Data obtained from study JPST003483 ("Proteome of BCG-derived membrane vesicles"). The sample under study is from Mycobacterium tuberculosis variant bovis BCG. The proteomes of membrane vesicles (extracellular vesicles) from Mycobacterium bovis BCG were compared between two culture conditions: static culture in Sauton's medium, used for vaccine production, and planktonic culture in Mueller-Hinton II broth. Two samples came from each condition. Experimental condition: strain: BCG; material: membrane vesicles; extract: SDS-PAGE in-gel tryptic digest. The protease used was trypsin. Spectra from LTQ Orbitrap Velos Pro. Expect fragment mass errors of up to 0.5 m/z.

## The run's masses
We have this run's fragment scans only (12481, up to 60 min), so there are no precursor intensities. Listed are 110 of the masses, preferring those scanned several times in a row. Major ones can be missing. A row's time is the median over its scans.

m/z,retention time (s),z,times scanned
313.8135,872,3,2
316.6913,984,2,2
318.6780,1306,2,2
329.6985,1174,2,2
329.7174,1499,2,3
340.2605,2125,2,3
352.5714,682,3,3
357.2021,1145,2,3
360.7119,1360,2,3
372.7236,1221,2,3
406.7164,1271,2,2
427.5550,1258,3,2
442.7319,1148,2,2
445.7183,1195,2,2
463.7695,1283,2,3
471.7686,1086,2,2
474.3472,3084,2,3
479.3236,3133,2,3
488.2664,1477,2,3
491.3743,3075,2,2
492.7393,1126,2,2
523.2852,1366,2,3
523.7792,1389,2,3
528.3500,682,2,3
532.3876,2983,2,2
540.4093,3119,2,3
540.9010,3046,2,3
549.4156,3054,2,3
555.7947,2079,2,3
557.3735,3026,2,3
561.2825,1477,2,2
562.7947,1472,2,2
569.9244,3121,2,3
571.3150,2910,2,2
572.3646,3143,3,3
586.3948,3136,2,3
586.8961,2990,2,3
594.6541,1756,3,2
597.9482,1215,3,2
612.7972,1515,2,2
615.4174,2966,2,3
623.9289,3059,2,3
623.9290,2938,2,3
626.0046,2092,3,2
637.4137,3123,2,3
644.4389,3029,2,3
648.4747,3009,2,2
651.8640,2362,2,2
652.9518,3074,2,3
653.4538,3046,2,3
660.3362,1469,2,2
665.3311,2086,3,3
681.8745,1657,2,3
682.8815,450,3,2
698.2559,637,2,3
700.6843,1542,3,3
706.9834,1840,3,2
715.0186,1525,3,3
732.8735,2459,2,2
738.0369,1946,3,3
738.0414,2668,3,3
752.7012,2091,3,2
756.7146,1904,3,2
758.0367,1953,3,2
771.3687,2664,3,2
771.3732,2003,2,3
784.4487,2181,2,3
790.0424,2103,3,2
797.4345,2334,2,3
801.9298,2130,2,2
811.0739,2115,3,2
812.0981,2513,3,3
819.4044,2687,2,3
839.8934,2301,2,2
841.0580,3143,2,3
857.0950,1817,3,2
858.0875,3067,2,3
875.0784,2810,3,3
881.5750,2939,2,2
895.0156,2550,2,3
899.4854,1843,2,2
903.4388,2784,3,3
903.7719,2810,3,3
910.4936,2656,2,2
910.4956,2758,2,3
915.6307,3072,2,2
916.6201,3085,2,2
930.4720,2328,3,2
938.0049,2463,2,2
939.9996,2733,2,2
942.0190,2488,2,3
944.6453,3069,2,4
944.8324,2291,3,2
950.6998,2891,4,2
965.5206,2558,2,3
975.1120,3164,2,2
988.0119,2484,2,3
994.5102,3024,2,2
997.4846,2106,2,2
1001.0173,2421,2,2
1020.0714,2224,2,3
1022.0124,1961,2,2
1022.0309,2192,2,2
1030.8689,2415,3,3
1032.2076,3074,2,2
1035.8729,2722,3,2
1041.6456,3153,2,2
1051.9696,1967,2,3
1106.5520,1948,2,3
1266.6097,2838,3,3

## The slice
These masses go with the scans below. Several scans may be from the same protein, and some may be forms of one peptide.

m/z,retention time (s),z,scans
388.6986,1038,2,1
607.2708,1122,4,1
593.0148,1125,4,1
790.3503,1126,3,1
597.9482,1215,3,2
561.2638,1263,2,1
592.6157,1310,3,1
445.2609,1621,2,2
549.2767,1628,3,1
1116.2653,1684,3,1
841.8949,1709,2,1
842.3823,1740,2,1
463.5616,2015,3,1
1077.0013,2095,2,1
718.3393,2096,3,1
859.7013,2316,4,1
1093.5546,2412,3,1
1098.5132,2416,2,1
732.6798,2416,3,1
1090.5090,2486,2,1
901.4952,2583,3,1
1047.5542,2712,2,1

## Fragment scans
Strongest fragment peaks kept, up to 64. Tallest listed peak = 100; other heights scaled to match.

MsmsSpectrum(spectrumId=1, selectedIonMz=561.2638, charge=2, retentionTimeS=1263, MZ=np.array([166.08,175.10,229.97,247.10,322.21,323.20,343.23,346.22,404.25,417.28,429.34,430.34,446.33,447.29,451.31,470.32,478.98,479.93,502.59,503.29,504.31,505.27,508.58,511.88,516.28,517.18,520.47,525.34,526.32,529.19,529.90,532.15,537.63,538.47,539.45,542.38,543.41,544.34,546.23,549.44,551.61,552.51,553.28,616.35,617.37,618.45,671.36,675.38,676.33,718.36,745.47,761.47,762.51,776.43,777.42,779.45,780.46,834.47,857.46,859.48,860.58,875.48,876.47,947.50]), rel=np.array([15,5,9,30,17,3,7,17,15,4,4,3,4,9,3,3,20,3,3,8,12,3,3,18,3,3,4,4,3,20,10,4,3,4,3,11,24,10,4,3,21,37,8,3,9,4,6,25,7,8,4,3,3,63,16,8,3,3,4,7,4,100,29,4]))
What each peak is: 175.10 [y1 +R]; 404.25 [y3 +ND]; 503.29 [y4 +V]; 675.38 [y6 +DG]; 776.43 [y7 +T]; 875.48 [y8 +V]; 511.88 [y9++ +M(+15.99)]; 247.10 [b2 +VM(+15.99)]; 346.22 [b3 +V]; 447.29 [b4 +T]; 718.36 [b7 +DGV]; 947.50 [b9 +ND]; 542.38 [y5-H2O]; 857.46 [y8-H2O]; 552.51 [precursor-H2O++]; 676.33 [y6 isotope]; 777.42 [y7 isotope]; 876.47 [y8 isotope]
Sequences that fit:
1) VM(+15.99)VTDGVNDR [near certain]
Source protein: 4Fe-4S dicluster domain-containing protein (J8J21_05470, A0ABD4PVY1)

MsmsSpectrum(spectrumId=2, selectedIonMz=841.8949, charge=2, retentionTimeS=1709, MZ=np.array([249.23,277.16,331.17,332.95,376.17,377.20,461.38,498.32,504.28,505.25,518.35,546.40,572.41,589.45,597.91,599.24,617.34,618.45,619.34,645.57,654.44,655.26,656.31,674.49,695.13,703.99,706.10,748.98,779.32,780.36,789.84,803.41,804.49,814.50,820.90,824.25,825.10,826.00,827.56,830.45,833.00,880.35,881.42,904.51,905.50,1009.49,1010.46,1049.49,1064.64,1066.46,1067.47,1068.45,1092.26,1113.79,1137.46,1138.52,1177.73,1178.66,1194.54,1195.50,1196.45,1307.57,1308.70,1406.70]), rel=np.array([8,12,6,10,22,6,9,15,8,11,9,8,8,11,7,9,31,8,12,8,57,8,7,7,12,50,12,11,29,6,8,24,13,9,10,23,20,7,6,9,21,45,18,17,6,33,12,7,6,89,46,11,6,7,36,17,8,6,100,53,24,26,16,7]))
What each peak is: 505.25 [y5]; 619.34 [y6 +N]; 779.32 [y7 +C(+57.02)]; 880.35 [y8 +T]; 1009.49 [y9 +E]; 1066.46 [y10 +G]; 1137.46 [y11 +A]; 1194.54 [y12 +G]; 597.91 [y12++]; 1307.57 [y13 +L]; 654.44 [y13++]; 1406.70 [y14 +V]; 703.99 [y14++]; 277.16 [b2 +YL]; 376.17 [b3 +V]; 546.40 [b5 +LG]; 617.34 [b6 +A]; 674.49 [b7 +G]; 803.41 [b8 +E]; 904.51 [b9 +T]; 1064.64 [b10 +C(+57.02)]; 1049.49 [y10-NH3]; 599.24 [b6-H2O]; 249.23 [a2]; 461.38 [a4]; 518.35 [a5]; 589.45 [a6]; 833.00 [precursor-H2O++]; 377.20 [b3 isotope]; 618.45 [b6 isotope]; 780.36 [y7 isotope]; 804.49 [b8 isotope]; 881.42 [y8 isotope]; 905.50 [b9 isotope]; 1010.46 [y9 isotope]; 1067.47 [y10 isotope]; 1138.52 [y11 isotope]; 1195.50 [y12 isotope]; 1308.70 [y13 isotope]
Sequences that fit:
1) YLVLGAGETC(+57.02)NGDSAR [near certain]
Source protein: 4Fe-4S dicluster domain-containing protein (J8J21_05470, A0ABD4PVY1)

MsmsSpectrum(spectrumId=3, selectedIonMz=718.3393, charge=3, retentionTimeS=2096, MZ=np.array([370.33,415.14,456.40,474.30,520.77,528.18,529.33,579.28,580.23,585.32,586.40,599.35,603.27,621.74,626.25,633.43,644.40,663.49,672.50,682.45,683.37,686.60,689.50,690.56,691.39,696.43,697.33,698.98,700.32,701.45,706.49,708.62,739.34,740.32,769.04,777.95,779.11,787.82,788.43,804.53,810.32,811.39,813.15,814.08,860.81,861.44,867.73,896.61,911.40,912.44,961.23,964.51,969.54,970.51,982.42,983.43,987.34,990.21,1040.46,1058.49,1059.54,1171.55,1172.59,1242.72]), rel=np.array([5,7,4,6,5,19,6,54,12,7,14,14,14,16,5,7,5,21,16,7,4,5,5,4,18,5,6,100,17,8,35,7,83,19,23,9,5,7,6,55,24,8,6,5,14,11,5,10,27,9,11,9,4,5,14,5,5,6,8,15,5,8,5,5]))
What each peak is: 579.28 [y4]; 739.34 [y5 +C(+57.02)]; 370.33 [y5++]; 810.32 [y6 +A]; 911.40 [y7 +T]; 456.40 [y7++]; 982.42 [y8 +A]; 777.95 [y14++]; 415.14 [b4]; 528.18 [b5 +L]; 599.35 [b6 +A]; 700.32 [b7 +T]; 987.34 [b10 +DAT]; 1058.49 [b11 +A]; 1171.55 [b12 +I]; 586.40 [b12++]; 1242.72 [b13 +A]; 621.74 [b13++]; 672.50 [b14++ +T]; 964.51 [y8-H2O]; 769.04 [y14-H2O++]; 804.53 [y15-H2O++]; 896.61 [y17-H2O++]; 1040.46 [b11-H2O]; 520.77 [b11-H2O++]; 663.49 [b14-H2O++]; 698.98 [b15-H2O++]; 529.33 [b5 isotope]; 580.23 [y4 isotope]; 701.45 [b7 isotope]; 740.32 [y5 isotope]; 811.39 [y6 isotope]; 912.44 [y7 isotope]; 983.43 [y8 isotope]; 1059.54 [b11 isotope]; 1172.59 [b12 isotope]
Sequences that fit:
1) VDEALATDATAIATAC(+57.02)PFC(+57.02)R [near certain]
Source protein: 4Fe-4S dicluster domain-containing protein (J8J21_05470, A0ABD4PVY1)

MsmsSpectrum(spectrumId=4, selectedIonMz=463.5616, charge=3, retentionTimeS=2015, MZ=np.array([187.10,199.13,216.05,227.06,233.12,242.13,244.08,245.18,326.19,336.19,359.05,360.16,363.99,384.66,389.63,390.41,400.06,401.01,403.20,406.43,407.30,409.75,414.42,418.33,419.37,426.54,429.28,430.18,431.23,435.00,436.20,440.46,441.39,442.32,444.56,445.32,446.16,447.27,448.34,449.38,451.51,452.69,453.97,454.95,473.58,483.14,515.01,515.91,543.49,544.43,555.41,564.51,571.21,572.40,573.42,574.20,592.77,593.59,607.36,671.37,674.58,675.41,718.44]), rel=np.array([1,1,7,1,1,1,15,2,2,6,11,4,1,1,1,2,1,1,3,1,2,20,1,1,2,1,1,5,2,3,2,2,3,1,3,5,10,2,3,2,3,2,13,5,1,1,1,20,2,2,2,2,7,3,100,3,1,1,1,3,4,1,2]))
What each peak is: 671.37 [y7]; 336.19 [y7++]; 409.75 [y8++ +F]; 515.91 [y10++ +VL]; 573.42 [y11++ +D]; 244.08 [b2 +GW]; 359.05 [b3 +D]; 571.21 [b5 +VL]; 403.20 [b7++ +FS]; 216.05 [a2]; 430.18 [a4]; 572.40 [b5 isotope]
Sequences that fit:
1) GWDVLFSSHGAGR [near certain]
Source protein: Transmembrane protein (ERS007720_04977, A0A655JT99)

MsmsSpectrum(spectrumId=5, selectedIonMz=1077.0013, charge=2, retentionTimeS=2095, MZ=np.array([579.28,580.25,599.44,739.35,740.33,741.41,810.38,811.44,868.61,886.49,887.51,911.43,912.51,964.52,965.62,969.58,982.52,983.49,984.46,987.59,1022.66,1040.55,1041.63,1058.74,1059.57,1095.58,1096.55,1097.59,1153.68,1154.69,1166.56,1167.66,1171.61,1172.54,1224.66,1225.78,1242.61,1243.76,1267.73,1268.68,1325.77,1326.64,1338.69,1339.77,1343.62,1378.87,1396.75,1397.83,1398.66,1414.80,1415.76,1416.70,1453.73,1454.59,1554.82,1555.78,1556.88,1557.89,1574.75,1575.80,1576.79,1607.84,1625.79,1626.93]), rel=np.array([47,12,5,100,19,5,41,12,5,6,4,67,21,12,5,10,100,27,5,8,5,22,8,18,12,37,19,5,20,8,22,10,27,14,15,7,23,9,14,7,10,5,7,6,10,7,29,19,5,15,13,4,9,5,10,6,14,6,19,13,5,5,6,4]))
The same neutral mass as scan 3, in a different charge state and at about the same time. Shared peaks include scan 3's b10, b12, b13, y4, y5, y6, y7 and y8.
What each peak is: 579.28 [y4]; 739.35 [y5 +C(+57.02)]; 810.38 [y6 +A]; 911.43 [y7 +T]; 982.52 [y8 +A]; 1095.58 [y9 +I]; 1166.56 [y10 +A]; 1267.73 [y11 +T]; 1338.69 [y12 +A]; 1453.73 [y13 +D]; 1554.82 [y14 +T]; 1625.79 [y15 +A]; 599.44 [b6]; 886.49 [b9 +TDA]; 987.59 [b10 +T]; 1171.61 [b12 +AI]; 1242.61 [b13 +A]; 1343.62 [b14 +T]; 1414.80 [b15 +A]; 1574.75 [b16 +C(+57.02)]; 964.52 [y8-H2O]; 1607.84 [y15-H2O]; 969.58 [b10-H2O]; 1040.55 [b11-H2O]; 1153.68 [b12-H2O]; 1224.66 [b13-H2O]; 1325.77 [b14-H2O]; 1396.75 [b15-H2O]; 580.25 [y4 isotope]; 740.33 [y5 isotope]; 811.44 [y6 isotope]; 887.51 [b9 isotope]; 912.51 [y7 isotope]; 965.62 [y8-H2O isotope]; 983.49 [y8 isotope]; 1041.63 [b11-H2O isotope]; 1096.55 [y9 isotope]; 1154.69 [b12-H2O isotope]; 1167.66 [y10 isotope]; 1172.54 [b12 isotope]; 1225.78 [b13-H2O isotope]; 1243.76 [b13 isotope]; 1268.68 [y11 isotope]; 1326.64 [b14-H2O isotope]; 1339.77 [y12 isotope]; 1397.83 [b15-H2O isotope]; 1415.76 [b15 isotope]; 1454.59 [y13 isotope]; 1555.78 [y14 isotope]; 1575.80 [b16 isotope]; 1626.93 [y15 isotope]
Sequences that fit:
1) VDEALATDATAIATAC(+57.02)PFC(+57.02)R [near certain]
Source protein: 4Fe-4S dicluster domain-containing protein (J8J21_05470, A0ABD4PVY1)

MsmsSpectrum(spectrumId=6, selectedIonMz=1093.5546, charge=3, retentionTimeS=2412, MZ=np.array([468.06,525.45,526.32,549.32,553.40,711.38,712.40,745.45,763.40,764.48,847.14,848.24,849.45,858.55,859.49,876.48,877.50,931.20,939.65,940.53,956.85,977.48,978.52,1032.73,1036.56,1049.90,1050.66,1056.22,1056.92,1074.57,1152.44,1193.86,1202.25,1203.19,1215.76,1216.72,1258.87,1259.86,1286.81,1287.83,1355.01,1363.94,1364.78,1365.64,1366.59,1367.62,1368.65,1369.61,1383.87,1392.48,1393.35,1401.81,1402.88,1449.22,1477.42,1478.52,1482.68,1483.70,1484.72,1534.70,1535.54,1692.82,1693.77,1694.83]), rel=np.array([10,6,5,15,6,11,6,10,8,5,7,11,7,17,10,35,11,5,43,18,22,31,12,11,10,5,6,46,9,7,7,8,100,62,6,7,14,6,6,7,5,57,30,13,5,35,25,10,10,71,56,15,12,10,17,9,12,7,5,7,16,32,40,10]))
What each peak is: 549.32 [y5]; 977.48 [y9]; 1367.62 [y12 +FEN]; 1482.68 [y13 +D]; 1692.82 [y15 +PI]; 847.14 [y15++]; 939.65 [y17++ +GK]; 1032.73 [y19++ +AD]; 1202.25 [y22++ +PLE]; 1258.87 [y23++ +L]; 1363.94 [y25++ +PL]; 1392.48 [y26++ +G]; 1449.22 [y27++ +L]; 1477.42 [y28++ +G]; 1534.70 [y29++ +D]; 1056.22 [y30+++ +P]; 553.40 [b6]; 763.40 [b8 +PL]; 876.48 [b9 +L]; 1215.76 [b12 +PLE]; 1286.81 [b13 +A]; 1401.81 [b14 +D]; 956.85 [b19++]; 1074.57 [y10-NH3]; 745.45 [b8-H2O]; 858.55 [b9-H2O]; 764.48 [b8 isotope]; 859.49 [b9-H2O isotope]; 877.50 [b9 isotope]; 978.52 [y9 isotope]; 1368.65 [y12 isotope]; 1402.88 [b14 isotope]; 1483.70 [y13 isotope]; 1693.77 [y15 isotope]
Sequences that fit:
1) LPDGLGPLLPLEADGKPIDFENPSEDAVFGR [near certain]
Source protein: 4Fe-4S dicluster domain-containing protein (J8J21_05470, A0ABD4PVY1)

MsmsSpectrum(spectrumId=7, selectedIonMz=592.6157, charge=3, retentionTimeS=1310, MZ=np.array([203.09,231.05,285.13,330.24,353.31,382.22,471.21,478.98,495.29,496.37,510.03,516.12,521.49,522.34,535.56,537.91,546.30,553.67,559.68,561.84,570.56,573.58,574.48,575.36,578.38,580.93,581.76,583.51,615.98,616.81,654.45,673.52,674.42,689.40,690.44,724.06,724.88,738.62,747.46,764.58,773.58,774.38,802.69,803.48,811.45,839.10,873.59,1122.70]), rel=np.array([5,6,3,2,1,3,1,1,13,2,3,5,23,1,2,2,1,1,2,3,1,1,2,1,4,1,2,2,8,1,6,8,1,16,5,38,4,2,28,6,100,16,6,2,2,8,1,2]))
What each peak is: 689.40 [y6]; 537.91 [y9++ +NDR]; 615.98 [y11++ +GV]; 673.52 [y12++ +D]; 724.06 [y13++ +T]; 773.58 [y14++ +V]; 516.12 [y14+++]; 839.10 [y15++ +M]; 231.05 [b2 +VM]; 285.13 [y3-H2O]; 578.38 [y10-H2O++]; 203.09 [a2]; 690.44 [y6 isotope]
Sequences that fit:
1) VMVTDGVNDRQEEAGR [very likely]
Source protein: 4Fe-4S dicluster domain-containing protein (J8J21_05470, A0ABD4PVY1)

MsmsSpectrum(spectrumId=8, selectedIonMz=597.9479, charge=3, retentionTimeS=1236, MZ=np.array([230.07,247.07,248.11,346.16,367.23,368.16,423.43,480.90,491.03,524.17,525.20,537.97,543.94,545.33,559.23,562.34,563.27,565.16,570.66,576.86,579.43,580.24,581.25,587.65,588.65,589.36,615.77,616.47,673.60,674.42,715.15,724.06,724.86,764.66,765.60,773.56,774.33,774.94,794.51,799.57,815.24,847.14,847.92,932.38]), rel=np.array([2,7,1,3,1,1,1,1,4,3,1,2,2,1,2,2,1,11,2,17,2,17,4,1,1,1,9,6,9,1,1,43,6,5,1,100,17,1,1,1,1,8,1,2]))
Relative to scan 7, this peptide measures about 16.00 Da heavier. Recurring here: scan 7's y9++, y11++, y12++, y13++ and y14++. Moved by the same mass, divided by the ion's charge: scan 7's b2 to 247.07, y15++ to 847.14.
What each peak is: 537.97 [y9++]; 615.77 [y11++ +GV]; 673.60 [y12++ +D]; 724.06 [y13++ +T]; 773.56 [y14++ +V]; 847.14 [y15++ +M(+15.99)]; 565.16 [y15+++]; 247.07 [b2 +VM(+15.99)]; 346.16 [b3 +V]; 562.34 [b5 +TD]; 563.27 [b5 isotope]
Sequences that fit:
1) VM(+15.99)VTDGVNDRQEEAGR [near certain]
Source protein: 4Fe-4S dicluster domain-containing protein (J8J21_05470, A0ABD4PVY1)

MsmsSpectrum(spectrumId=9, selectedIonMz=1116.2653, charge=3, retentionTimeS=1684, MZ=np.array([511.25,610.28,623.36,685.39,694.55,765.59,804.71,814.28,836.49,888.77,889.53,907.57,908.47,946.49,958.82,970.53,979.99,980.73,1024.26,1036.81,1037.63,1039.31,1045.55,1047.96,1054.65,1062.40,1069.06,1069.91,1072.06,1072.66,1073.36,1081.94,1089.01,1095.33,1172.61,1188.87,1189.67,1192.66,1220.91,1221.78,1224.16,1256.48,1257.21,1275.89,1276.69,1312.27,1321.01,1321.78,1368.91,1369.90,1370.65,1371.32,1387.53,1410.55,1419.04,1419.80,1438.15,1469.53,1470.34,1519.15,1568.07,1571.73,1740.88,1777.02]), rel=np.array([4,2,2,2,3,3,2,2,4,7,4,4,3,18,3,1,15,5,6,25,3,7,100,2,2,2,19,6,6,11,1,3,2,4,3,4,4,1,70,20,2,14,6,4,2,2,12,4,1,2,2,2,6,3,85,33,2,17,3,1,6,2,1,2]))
What each peak is: 804.71 [y18++]; 888.77 [y20++ +PA]; 1036.81 [y23++ +PQA]; 1072.06 [y24++ +A]; 1220.91 [y27++ +PAE]; 1256.48 [y28++ +A]; 1321.01 [y29++ +E]; 1419.04 [y31++ +PV]; 946.49 [y31+++]; 1469.53 [y32++ +T]; 979.99 [y32+++]; 1045.55 [y34+++ +PV]; 1069.06 [y35+++ +A]; 511.25 [b6]; 836.49 [b9 +PVE]; 907.57 [b10 +A]; 908.47 [b10 isotope]
Sequences that fit:
1) AAAPVTPVEAPAEAPQAPAPAAPAAPVK(+14.02)GLGM(+15.99)AAGAK [long shot]
Source protein: 4Fe-4S dicluster domain-containing protein (J8J21_05470, A0ABD4PVY1), if the peptide is right

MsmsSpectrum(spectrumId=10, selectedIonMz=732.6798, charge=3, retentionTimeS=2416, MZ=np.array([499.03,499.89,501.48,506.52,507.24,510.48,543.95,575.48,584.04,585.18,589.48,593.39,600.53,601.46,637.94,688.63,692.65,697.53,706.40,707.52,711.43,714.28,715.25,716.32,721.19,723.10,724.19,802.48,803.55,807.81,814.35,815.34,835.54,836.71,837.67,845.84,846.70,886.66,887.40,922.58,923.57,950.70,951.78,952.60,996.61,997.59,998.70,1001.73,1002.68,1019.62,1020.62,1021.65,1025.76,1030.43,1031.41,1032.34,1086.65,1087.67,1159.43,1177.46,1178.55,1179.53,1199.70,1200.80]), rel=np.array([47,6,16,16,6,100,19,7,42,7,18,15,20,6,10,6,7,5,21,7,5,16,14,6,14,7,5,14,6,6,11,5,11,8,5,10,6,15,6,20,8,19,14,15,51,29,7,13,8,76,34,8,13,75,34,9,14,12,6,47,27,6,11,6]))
What each peak is: 506.52 [y4]; 593.39 [y5 +S]; 706.40 [y6 +L]; 835.54 [y7 +E]; 922.58 [y8 +S]; 1019.62 [y9 +P]; 510.48 [y9++]; 584.04 [y10++ +F]; 814.35 [b6]; 1030.43 [b8 +SE]; 1177.46 [b9 +F]; 589.48 [b9++]; 637.94 [b10++ +P]; 802.48 [b13++ +SEL]; 845.84 [b14++ +S]; 1025.76 [b17++ +VLF]; 501.48 [y9-H2O++]; 1159.43 [b9-H2O]; 886.66 [b15-H2O++]; 707.52 [y6 isotope]; 815.34 [b6 isotope]; 836.71 [y7 isotope]; 923.57 [y8 isotope]; 1020.62 [y9 isotope]; 1031.41 [b8 isotope]; 1178.55 [b9 isotope]
Sequences that fit:
1) YQVM(+15.99)M(+15.99)ESEFPSELSVLFK [near certain]
Source protein: 4Fe-4S dicluster domain-containing protein (J8J21_05470, A0ABD4PVY1)

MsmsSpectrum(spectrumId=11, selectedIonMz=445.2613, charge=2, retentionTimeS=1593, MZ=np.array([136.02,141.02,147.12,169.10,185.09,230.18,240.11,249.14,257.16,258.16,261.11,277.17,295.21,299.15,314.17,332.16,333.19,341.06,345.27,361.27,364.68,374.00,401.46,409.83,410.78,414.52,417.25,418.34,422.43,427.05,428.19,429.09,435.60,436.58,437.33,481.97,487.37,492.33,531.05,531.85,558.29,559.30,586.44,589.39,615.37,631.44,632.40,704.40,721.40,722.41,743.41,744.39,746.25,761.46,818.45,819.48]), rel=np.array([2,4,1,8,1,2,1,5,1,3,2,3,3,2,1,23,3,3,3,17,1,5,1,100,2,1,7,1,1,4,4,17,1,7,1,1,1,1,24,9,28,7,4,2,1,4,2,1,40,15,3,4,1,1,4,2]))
What each peak is: 147.12 [y1 +K]; 721.40 [y6]; 361.27 [y6++]; 818.45 [y7 +P]; 409.83 [y7++]; 169.10 [b2 +AP]; 615.37 [b6]; 743.41 [b7 +Q]; 258.16 [y2-NH3]; 141.02 [a2]; 417.25 [a4]; 332.16 [b3 or y3]; 558.29 [y5 or b5]; 136.02 [imm(Y)]; 722.41 [y6 isotope]; 819.48 [y7 isotope]
Sequences that fit:
1) APYILGQK [near certain]
Source protein: 4Fe-4S dicluster domain-containing protein (J8J21_05470, A0ABD4PVY1)

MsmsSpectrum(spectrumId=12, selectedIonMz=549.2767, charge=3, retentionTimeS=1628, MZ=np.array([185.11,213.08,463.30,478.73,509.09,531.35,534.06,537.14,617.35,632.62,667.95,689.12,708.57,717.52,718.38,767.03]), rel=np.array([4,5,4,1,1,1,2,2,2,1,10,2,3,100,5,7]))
What each peak is: 667.95 [y11++]; 717.52 [y12++ +V]; 767.03 [y13++ +V]; 213.08 [b2 +IV]; 708.57 [y12-H2O++]; 185.11 [a2]
Sequences that fit:
1) IVVTC(+57.02)PHC(+57.02)FNTIGK [very likely]
Source protein: 4Fe-4S dicluster domain-containing protein (J8J21_05470, A0ABD4PVY1)

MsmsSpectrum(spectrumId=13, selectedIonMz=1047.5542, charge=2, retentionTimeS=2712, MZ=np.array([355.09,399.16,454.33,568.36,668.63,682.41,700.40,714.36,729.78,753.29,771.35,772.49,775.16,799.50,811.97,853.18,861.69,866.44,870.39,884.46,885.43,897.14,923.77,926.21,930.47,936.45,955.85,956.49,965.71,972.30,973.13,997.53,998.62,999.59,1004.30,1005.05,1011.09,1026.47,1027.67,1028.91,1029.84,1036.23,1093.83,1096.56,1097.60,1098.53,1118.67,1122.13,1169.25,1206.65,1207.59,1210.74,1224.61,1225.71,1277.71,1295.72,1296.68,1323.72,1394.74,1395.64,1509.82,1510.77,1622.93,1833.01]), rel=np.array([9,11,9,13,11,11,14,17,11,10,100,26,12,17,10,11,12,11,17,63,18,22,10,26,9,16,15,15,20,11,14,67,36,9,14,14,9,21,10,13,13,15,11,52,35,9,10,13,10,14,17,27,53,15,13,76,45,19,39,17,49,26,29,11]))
What each peak is: 399.16 [y3 +HDK]; 714.36 [y6 +SLD]; 771.35 [y7 +G]; 884.46 [y8 +L]; 997.53 [y9 +L]; 1096.56 [y10 +V]; 1224.61 [y11 +Q]; 1295.72 [y12 +A]; 1394.74 [y13 +V]; 1509.82 [y14 +D]; 1622.93 [y15 +L]; 811.97 [y15++]; 861.69 [y16++ +V]; 926.21 [y17++ +E]; 1004.30 [y19++ +GV]; 700.40 [b7]; 799.50 [b8 +V]; 870.39 [b9 +A]; 1210.74 [b12 +QVL]; 1323.72 [b13 +L]; 1833.01 [b18]; 753.29 [y7-H2O]; 866.44 [y8-H2O]; 1206.65 [y11-H2O]; 1277.71 [y12-H2O]; 355.09 [b4-H2O]; 454.33 [b5-H2O]; 568.36 [b6-NH3]; 682.41 [b7-H2O]; 772.49 [y7 isotope]; 885.43 [y8 isotope]; 1225.71 [y11 isotope]; 1296.68 [y12 isotope]; 1395.64 [y13 isotope]; 1510.77 [y14 isotope]
Sequences that fit:
1) SGVEVLDVAQVLLGSLDHDK [near certain]
Source protein: 4Fe-4S dicluster domain-containing protein (J8J21_05470, A0ABD4PVY1)

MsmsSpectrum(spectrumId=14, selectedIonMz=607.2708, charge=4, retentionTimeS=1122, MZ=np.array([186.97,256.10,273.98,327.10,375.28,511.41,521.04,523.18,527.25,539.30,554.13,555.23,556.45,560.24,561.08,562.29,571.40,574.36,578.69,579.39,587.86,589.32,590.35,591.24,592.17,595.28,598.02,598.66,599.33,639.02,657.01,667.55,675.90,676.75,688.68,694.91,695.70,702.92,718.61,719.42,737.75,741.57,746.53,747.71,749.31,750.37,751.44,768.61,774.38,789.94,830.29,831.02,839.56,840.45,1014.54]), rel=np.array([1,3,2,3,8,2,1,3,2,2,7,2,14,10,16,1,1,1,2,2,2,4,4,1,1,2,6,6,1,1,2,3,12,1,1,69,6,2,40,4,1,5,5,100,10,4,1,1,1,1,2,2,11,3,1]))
What each peak is: 523.18 [y5]; 749.31 [y7 +PE]; 375.28 [y7++]; 675.90 [y18+++]; 694.91 [y19+++ +G]; 718.61 [y20+++ +A]; 747.71 [y21+++ +S]; 273.98 [b3 +DAS]; 839.56 [b16++]; 256.10 [b3-H2O]; 560.24 [a7 or b16+++]; 750.37 [y7 isotope]
Sequences that fit:
1) DASAGGEAGHQEHH(+57.02)HVPESGFGR [long shot]
2) DASAGGEAGHQEHHH(+57.02)VPESGFGR [long shot]
3) DASAGGEAGH(+57.02)QEHHHVPESGFGR [long shot]
4) DASAGGEAGHQEH(+57.02)HHVPESGFGR [long shot]
The doubt is over which residue is modified.
Source protein: 4Fe-4S dicluster domain-containing protein (J8J21_05470, A0ABD4PVY1), if the peptide is right

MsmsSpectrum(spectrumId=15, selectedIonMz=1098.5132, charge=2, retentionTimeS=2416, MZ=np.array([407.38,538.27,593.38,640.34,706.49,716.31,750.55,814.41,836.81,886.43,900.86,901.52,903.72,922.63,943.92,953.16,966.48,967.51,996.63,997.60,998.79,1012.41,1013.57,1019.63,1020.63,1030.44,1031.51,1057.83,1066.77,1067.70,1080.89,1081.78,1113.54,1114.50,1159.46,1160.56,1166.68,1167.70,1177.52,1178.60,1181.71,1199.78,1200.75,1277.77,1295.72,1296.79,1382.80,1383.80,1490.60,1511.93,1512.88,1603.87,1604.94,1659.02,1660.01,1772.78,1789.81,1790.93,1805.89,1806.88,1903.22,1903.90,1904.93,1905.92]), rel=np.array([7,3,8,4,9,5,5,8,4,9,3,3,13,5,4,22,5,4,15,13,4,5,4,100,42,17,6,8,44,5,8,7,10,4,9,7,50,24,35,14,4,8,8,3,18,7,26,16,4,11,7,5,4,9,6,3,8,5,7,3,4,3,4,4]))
The same neutral mass as scan 10, in a different charge state and at about the same time. Shared peaks include that scan's b6, b8, b9, y5, y6, y8 and y9.
What each peak is: 407.38 [y3 +LFK]; 593.38 [y5 +SV]; 706.49 [y6 +L]; 922.63 [y8 +SE]; 1019.63 [y9 +P]; 1166.68 [y10 +F]; 1295.72 [y11 +E]; 1382.80 [y12 +S]; 1511.93 [y13 +E]; 1659.02 [y14 +M(+15.99)]; 1805.89 [y15 +M(+15.99)]; 903.72 [y15++]; 953.16 [y16++ +V]; 538.27 [b4]; 814.41 [b6 +M(+15.99)E]; 901.52 [b7 +S]; 1030.44 [b8 +E]; 1177.52 [b9 +F]; 1490.60 [b12 +PSE]; 1603.87 [b13 +L]; 1789.81 [b15 +SV]; 1277.77 [y11-H2O]; 1012.41 [b8-H2O]; 1159.46 [b9-H2O]; 1772.78 [b15-NH3]; 1013.57 [b8-H2O isotope]; 1020.63 [y9 isotope]; 1031.51 [b8 isotope]; 1167.70 [y10 isotope]; 1178.60 [b9 isotope]; 1296.79 [y11 isotope]; 1383.80 [y12 isotope]; 1512.88 [y13 isotope]; 1604.94 [b13 isotope]; 1660.01 [y14 isotope]; 1790.93 [b15 isotope]; 1806.88 [y15 isotope]
Sequences that fit:
1) YQVM(+15.99)M(+15.99)ESEFPSELSVLFK [near certain]
Source protein: 4Fe-4S dicluster domain-containing protein (J8J21_05470, A0ABD4PVY1)

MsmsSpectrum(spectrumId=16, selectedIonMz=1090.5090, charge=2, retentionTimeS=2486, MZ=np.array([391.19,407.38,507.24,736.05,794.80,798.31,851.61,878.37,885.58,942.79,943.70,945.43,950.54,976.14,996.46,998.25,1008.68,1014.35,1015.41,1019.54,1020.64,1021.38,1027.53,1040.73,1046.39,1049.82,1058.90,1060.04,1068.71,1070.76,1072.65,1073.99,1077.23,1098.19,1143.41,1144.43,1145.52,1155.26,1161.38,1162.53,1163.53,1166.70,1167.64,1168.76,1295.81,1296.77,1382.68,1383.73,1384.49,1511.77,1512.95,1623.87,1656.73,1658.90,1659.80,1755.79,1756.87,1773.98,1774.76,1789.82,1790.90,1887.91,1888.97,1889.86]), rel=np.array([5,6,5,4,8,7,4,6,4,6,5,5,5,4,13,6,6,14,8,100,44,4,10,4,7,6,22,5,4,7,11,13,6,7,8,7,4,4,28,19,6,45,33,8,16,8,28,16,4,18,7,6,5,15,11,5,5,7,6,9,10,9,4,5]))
Relative to scan 15, the neutral mass is about 16.01 Da lighter. Recurring here: scan 15's y3, y9, y10, y11, y12, y13 and y14. Moved by the same mass: that scan's b6 to 798.31, b8 to 1014.35, b9 to 1161.38, y15 to 1789.82.
What each peak is: 407.38 [y3 +LFK]; 1019.54 [y9]; 1166.70 [y10 +F]; 1295.81 [y11 +E]; 1382.68 [y12 +S]; 1511.77 [y13 +E]; 1658.90 [y14 +M(+15.99)]; 1789.82 [y15 +M]; 391.19 [b3 +YQV]; 798.31 [b6 +MM(+15.99)E]; 1014.35 [b8 +SE]; 1161.38 [b9 +F]; 996.46 [b8-H2O]; 1143.41 [b9-H2O]; 1656.73 [b14-H2O]; 1755.79 [b15-H2O]; 1015.41 [b8 isotope]; 1020.64 [y9 isotope]; 1162.53 [b9 isotope]; 1167.64 [y10 isotope]; 1296.77 [y11 isotope]; 1383.73 [y12 isotope]; 1512.95 [y13 isotope]; 1659.80 [y14 isotope]; 1790.90 [y15 isotope]
Sequences that fit:
1) YQVMM(+15.99)ESEFPSELSVLFK [likely]
2) YQVM(+15.99)MESEFPSELSVLFK [long shot]
The doubt is over which residue is modified.
Source protein: 4Fe-4S dicluster domain-containing protein (J8J21_05470, A0ABD4PVY1)

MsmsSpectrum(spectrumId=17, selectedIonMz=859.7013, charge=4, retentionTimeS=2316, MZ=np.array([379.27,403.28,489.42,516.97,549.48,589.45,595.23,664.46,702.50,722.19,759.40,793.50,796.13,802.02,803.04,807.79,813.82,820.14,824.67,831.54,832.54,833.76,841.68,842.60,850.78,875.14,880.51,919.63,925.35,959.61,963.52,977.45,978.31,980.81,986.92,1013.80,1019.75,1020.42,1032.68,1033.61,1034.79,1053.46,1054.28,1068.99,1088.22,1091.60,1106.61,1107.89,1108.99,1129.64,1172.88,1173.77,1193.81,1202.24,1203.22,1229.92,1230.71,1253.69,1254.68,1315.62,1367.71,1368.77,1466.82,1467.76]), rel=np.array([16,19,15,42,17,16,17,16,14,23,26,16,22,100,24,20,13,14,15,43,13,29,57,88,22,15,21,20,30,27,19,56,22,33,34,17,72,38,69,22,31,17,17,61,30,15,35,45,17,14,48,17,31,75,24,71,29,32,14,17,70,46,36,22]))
What each peak is: 379.27 [y3 +FGR]; 549.48 [y5 +AV]; 664.46 [y6 +D]; 793.50 [y7 +E]; 880.51 [y8 +S]; 977.45 [y9 +P]; 489.42 [y9++]; 1091.60 [y10 +N]; 1367.71 [y12 +FE]; 1202.24 [y22++]; 802.02 [y22+++]; 1315.62 [y24++ +LL]; 919.63 [b9]; 516.97 [b10++ +L]; 1129.64 [b11 +P]; 722.19 [b14++ +LEA]; 1034.79 [b20++]; 1172.88 [b22++ +FE]; 1229.92 [b23++ +N]; 986.92 [b28+++]; 1019.75 [b29+++ +V]; 1068.99 [b30+++ +F]; 1032.68 [b10 or y19++]; 978.31 [y9 isotope]; 1368.77 [y12 isotope]
Sequences that fit:
1) RLPDGLGPLLPLEADGKPIDFENPSEDAVFGR at M+1 [very likely]
Source protein: 4Fe-4S dicluster domain-containing protein (J8J21_05470, A0ABD4PVY1)

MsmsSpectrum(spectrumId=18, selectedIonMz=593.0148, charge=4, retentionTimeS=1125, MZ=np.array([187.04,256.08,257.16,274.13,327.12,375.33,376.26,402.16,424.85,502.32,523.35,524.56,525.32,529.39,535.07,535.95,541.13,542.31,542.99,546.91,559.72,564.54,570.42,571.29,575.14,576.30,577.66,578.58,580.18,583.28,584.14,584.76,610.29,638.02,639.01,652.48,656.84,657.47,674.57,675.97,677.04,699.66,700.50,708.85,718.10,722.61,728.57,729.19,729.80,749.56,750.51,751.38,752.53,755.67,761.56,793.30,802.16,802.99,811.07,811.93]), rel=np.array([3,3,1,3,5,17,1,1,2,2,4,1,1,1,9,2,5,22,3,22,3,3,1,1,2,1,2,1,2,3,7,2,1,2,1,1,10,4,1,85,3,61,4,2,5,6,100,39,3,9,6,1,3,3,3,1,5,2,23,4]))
What each peak is: 523.35 [y5]; 749.56 [y7 +PE]; 375.33 [y7++]; 656.84 [y18+++]; 675.97 [y19+++ +G]; 699.66 [y20+++ +A]; 728.57 [y21+++ +S]; 187.04 [b2 +DA]; 274.13 [b3 +S]; 761.56 [b15++]; 811.07 [b16++ +V]; 256.08 [b3-H2O]; 546.91 [b12-H2O++]
Sequences that fit:
1) DASAGGEAGHQEHHHVPESGFGR [very likely]
Source protein: 4Fe-4S dicluster domain-containing protein (J8J21_05470, A0ABD4PVY1)

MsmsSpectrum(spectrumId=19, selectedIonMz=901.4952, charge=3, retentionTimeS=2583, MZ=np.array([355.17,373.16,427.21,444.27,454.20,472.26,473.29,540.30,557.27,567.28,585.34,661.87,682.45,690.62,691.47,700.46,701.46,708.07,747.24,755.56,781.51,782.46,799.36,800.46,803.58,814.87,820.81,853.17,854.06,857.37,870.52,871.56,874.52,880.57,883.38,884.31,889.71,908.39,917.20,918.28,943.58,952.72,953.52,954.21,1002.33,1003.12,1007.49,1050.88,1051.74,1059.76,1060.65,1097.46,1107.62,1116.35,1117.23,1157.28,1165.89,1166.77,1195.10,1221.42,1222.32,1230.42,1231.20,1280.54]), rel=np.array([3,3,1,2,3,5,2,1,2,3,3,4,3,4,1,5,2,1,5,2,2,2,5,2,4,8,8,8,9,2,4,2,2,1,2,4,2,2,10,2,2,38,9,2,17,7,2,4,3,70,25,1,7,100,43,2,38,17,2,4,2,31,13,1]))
Relative to scan 13, this peptide measures about 608.37 Da heavier. The peaks in common include that scan's b7 and b8. Shifted by that mass, divided by the ion's charge: scan 13's y3 to 1007.49 (y9 here), y15++ to 1116.35 (y21++ here), y16++ to 1165.89 (y22++ here), y17++ to 1230.42 (y23++ here).
What each peak is: 1007.49 [y9]; 661.87 [y12++ +SLD]; 690.62 [y13++ +G]; 803.58 [y15++ +LL]; 853.17 [y16++ +V]; 952.72 [y18++ +AQ]; 1002.33 [y19++ +V]; 1059.76 [y20++ +D]; 1116.35 [y21++ +L]; 1165.89 [y22++ +V]; 1230.42 [y23++ +E]; 373.16 [b4]; 472.26 [b5 +V]; 585.34 [b6 +L]; 700.46 [b7 +D]; 799.36 [b8 +V]; 943.58 [y18-H2O++]; 355.17 [b4-H2O]; 454.20 [b5-H2O]; 567.28 [b6-H2O]; 444.27 [a5]; 917.20 [y17++ or b18++]; 473.29 [b5 isotope]; 701.46 [b7 isotope]; 800.46 [b8 isotope]
Sequences that fit:
1) SGVEVLDVAQVLLGSLDHDKAQLPAK [near certain]
Source protein: 4Fe-4S dicluster domain-containing protein (J8J21_05470, A0ABD4PVY1)

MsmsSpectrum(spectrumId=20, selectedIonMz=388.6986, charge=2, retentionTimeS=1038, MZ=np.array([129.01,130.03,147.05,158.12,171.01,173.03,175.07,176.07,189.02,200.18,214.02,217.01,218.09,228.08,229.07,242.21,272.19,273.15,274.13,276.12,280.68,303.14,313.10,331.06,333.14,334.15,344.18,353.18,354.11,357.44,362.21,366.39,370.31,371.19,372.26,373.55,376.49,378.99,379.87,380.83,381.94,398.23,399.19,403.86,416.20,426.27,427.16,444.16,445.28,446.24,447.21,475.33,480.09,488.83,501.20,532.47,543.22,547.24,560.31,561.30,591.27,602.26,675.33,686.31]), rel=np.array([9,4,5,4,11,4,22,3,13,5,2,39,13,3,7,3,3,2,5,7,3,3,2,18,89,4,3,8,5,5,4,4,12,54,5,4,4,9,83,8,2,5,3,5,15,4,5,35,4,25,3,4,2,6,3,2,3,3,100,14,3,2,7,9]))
What each peak is: 175.07 [y1 +R]; 276.12 [y2 +T]; 333.14 [y3 +G]; 446.24 [y4 +L]; 560.31 [y5 +N]; 675.33 [y6 +D]; 217.01 [b2 +TD]; 331.06 [b3 +N]; 444.16 [b4 +L]; 501.20 [b5 +G]; 602.26 [b6 +T]; 543.22 [y5-NH3]; 313.10 [b3-H2O]; 427.16 [b4-NH3]; 189.02 [a2]; 303.14 [a3]; 416.20 [a4]; 379.87 [precursor-H2O++]; 445.28 [b4 isotope]; 447.21 [y4 isotope]; 561.30 [y5 isotope]
Sequences that fit:
1) TDNLGTR [near certain]
Source protein: 4Fe-4S dicluster domain-containing protein (J8J21_05470, A0ABD4PVY1)

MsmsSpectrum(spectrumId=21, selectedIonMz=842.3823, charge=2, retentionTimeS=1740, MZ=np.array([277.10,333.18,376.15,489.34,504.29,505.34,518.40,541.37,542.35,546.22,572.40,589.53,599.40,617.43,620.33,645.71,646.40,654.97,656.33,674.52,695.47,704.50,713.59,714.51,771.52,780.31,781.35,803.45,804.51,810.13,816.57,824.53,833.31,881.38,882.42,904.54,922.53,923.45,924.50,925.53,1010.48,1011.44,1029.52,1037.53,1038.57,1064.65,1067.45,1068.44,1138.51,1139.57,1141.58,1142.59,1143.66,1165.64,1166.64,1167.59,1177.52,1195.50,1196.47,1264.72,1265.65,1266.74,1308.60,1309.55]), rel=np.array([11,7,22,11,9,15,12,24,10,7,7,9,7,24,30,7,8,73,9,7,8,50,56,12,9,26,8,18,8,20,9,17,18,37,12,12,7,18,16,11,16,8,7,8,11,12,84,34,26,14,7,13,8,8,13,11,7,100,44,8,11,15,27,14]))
Compared with scan 2, this peptide measures about 0.97 Da heavier. Recurring here: that scan's b2, b3, b6, b7, b8, b9, b10 and y5.
What each peak is: 333.18 [y3 +SAR]; 505.34 [y5 +GD]; 620.33 [y6 +N(+0.98)]; 780.31 [y7 +C(+57.02)]; 881.38 [y8 +T]; 1010.48 [y9 +E]; 1067.45 [y10 +G]; 1138.51 [y11 +A]; 1195.50 [y12 +G]; 1308.60 [y13 +L]; 654.97 [y13++]; 704.50 [y14++ +V]; 277.10 [b2 +YL]; 376.15 [b3 +V]; 489.34 [b4 +L]; 617.43 [b6 +GA]; 674.52 [b7 +G]; 803.45 [b8 +E]; 904.54 [b9 +T]; 1064.65 [b10 +C(+57.02)]; 1177.52 [y12-H2O]; 695.47 [y14-H2O++]; 599.40 [b6-H2O]; 656.33 [b7-H2O]; 518.40 [a5]; 646.40 [a7]; 833.31 [precursor-H2O++]; 781.35 [y7 isotope]; 804.51 [b8 isotope]; 882.42 [y8 isotope]; 1011.44 [y9 isotope]; 1068.44 [y10 isotope]; 1139.57 [y11 isotope]; 1196.47 [y12 isotope]; 1309.55 [y13 isotope]
Sequences that fit:
1) YLVLGAGETC(+57.02)N(+0.98)GDSAR [near certain]
Source protein: 4Fe-4S dicluster domain-containing protein (J8J21_05470, A0ABD4PVY1)

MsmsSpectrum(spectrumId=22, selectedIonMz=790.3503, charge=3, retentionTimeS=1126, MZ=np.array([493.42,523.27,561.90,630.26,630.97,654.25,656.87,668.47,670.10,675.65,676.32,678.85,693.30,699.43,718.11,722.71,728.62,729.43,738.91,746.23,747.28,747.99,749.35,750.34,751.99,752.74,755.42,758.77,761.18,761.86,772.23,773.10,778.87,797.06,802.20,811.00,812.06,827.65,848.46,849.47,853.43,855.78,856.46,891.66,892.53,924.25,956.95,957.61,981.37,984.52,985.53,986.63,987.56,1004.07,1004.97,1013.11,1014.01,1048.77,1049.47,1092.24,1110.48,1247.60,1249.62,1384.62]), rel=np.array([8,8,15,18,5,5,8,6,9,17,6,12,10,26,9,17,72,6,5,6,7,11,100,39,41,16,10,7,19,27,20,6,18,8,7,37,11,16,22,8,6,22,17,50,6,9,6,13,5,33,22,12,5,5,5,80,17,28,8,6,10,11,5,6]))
The same neutral mass as scan 18, at another charge and at about the same time. The peaks in common include that scan's b15++, b16++, y5, y7, y18+++ and y21+++.
What each peak is: 523.27 [y5]; 749.35 [y7 +PE]; 848.46 [y8 +V]; 493.42 [y9++ +H]; 561.90 [y10++ +H]; 630.26 [y11++ +H]; 758.77 [y13++ +QE]; 827.65 [y14++ +H]; 855.78 [y15++ +G]; 891.66 [y16++ +A]; 984.52 [y18++ +GE]; 656.87 [y18+++]; 1013.11 [y19++ +G]; 1048.77 [y20++ +A]; 1092.24 [y21++ +S]; 728.62 [y21+++]; 751.99 [y22+++ +A]; 853.43 [b10]; 981.37 [b11 +Q]; 1110.48 [b12 +E]; 1247.60 [b13 +H]; 1384.62 [b14 +H]; 761.18 [b15++ +H]; 811.00 [b16++ +V]; 924.25 [b18++ +PE]; 1004.07 [y19-H2O++]; 750.34 [y7 isotope]; 849.47 [y8 isotope]
Sequences that fit:
1) DASAGGEAGHQEHHHVPESGFGR [near certain]
Source protein: 4Fe-4S dicluster domain-containing protein (J8J21_05470, A0ABD4PVY1)

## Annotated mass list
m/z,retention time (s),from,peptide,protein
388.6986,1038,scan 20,TDNLGTR,4Fe-4S dicluster domain-containing protein (A0ABD4PVY1)
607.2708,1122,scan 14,DASAGGEAGHQEHH(+57.02)HVPESGFGR (only a guess),"4Fe-4S dicluster domain-containing protein (A0ABD4PVY1), if the peptide is right"
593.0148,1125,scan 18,DASAGGEAGHQEHHHVPESGFGR,4Fe-4S dicluster domain-containing protein (A0ABD4PVY1)
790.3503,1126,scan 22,DASAGGEAGHQEHHHVPESGFGR,4Fe-4S dicluster domain-containing protein (A0ABD4PVY1)
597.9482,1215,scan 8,VM(+15.99)VTDGVNDRQEEAGR,4Fe-4S dicluster domain-containing protein (A0ABD4PVY1)
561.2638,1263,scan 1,VM(+15.99)VTDGVNDR,4Fe-4S dicluster domain-containing protein (A0ABD4PVY1)
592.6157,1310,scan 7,VMVTDGVNDRQEEAGR,4Fe-4S dicluster domain-containing protein (A0ABD4PVY1)
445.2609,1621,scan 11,APYILGQK,4Fe-4S dicluster domain-containing protein (A0ABD4PVY1)
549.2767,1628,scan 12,IVVTC(+57.02)PHC(+57.02)FNTIGK,4Fe-4S dicluster domain-containing protein (A0ABD4PVY1)
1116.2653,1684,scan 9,AAAPVTPVEAPAEAPQAPAPAAPAAPVK(+14.02)GLGM(+15.99)AAGAK (only a guess),"4Fe-4S dicluster domain-containing protein (A0ABD4PVY1), if the peptide is right"
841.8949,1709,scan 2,YLVLGAGETC(+57.02)NGDSAR,4Fe-4S dicluster domain-containing protein (A0ABD4PVY1)
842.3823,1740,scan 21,YLVLGAGETC(+57.02)N(+0.98)GDSAR,4Fe-4S dicluster domain-containing protein (A0ABD4PVY1)
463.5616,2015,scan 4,GWDVLFSSHGAGR,Transmembrane protein (A0A655JT99)
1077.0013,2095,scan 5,VDEALATDATAIATAC(+57.02)PFC(+57.02)R,4Fe-4S dicluster domain-containing protein (A0ABD4PVY1)
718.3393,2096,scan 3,VDEALATDATAIATAC(+57.02)PFC(+57.02)R,4Fe-4S dicluster domain-containing protein (A0ABD4PVY1)
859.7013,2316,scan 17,RLPDGLGPLLPLEADGKPIDFENPSEDAVFGR at M+1,4Fe-4S dicluster domain-containing protein (A0ABD4PVY1)
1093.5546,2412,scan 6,LPDGLGPLLPLEADGKPIDFENPSEDAVFGR,4Fe-4S dicluster domain-containing protein (A0ABD4PVY1)
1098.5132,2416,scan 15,YQVM(+15.99)M(+15.99)ESEFPSELSVLFK,4Fe-4S dicluster domain-containing protein (A0ABD4PVY1)
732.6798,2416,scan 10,YQVM(+15.99)M(+15.99)ESEFPSELSVLFK,4Fe-4S dicluster domain-containing protein (A0ABD4PVY1)
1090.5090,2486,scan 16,YQVMM(+15.99)ESEFPSELSVLFK (site uncertain),4Fe-4S dicluster domain-containing protein (A0ABD4PVY1)
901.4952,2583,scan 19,SGVEVLDVAQVLLGSLDHDKAQLPAK,4Fe-4S dicluster domain-containing protein (A0ABD4PVY1)
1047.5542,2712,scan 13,SGVEVLDVAQVLLGSLDHDK,4Fe-4S dicluster domain-containing protein (A0ABD4PVY1)

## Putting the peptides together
- Scans 1, 2, 3, 5, 6, 7, 8, 10, 11, 12, 13, 15, 16, 17, 18, 19, 20, 21 and 22: 13 peptides of 4Fe-4S dicluster domain-containing protein (J8J21_05470, A0ABD4PVY1). These scans cover residues 44-50, 247-278, 331-361, 418-435, 509-524, 557-570 and 671-732 of its 882 residues. Scans 9 and 14 may belong here too.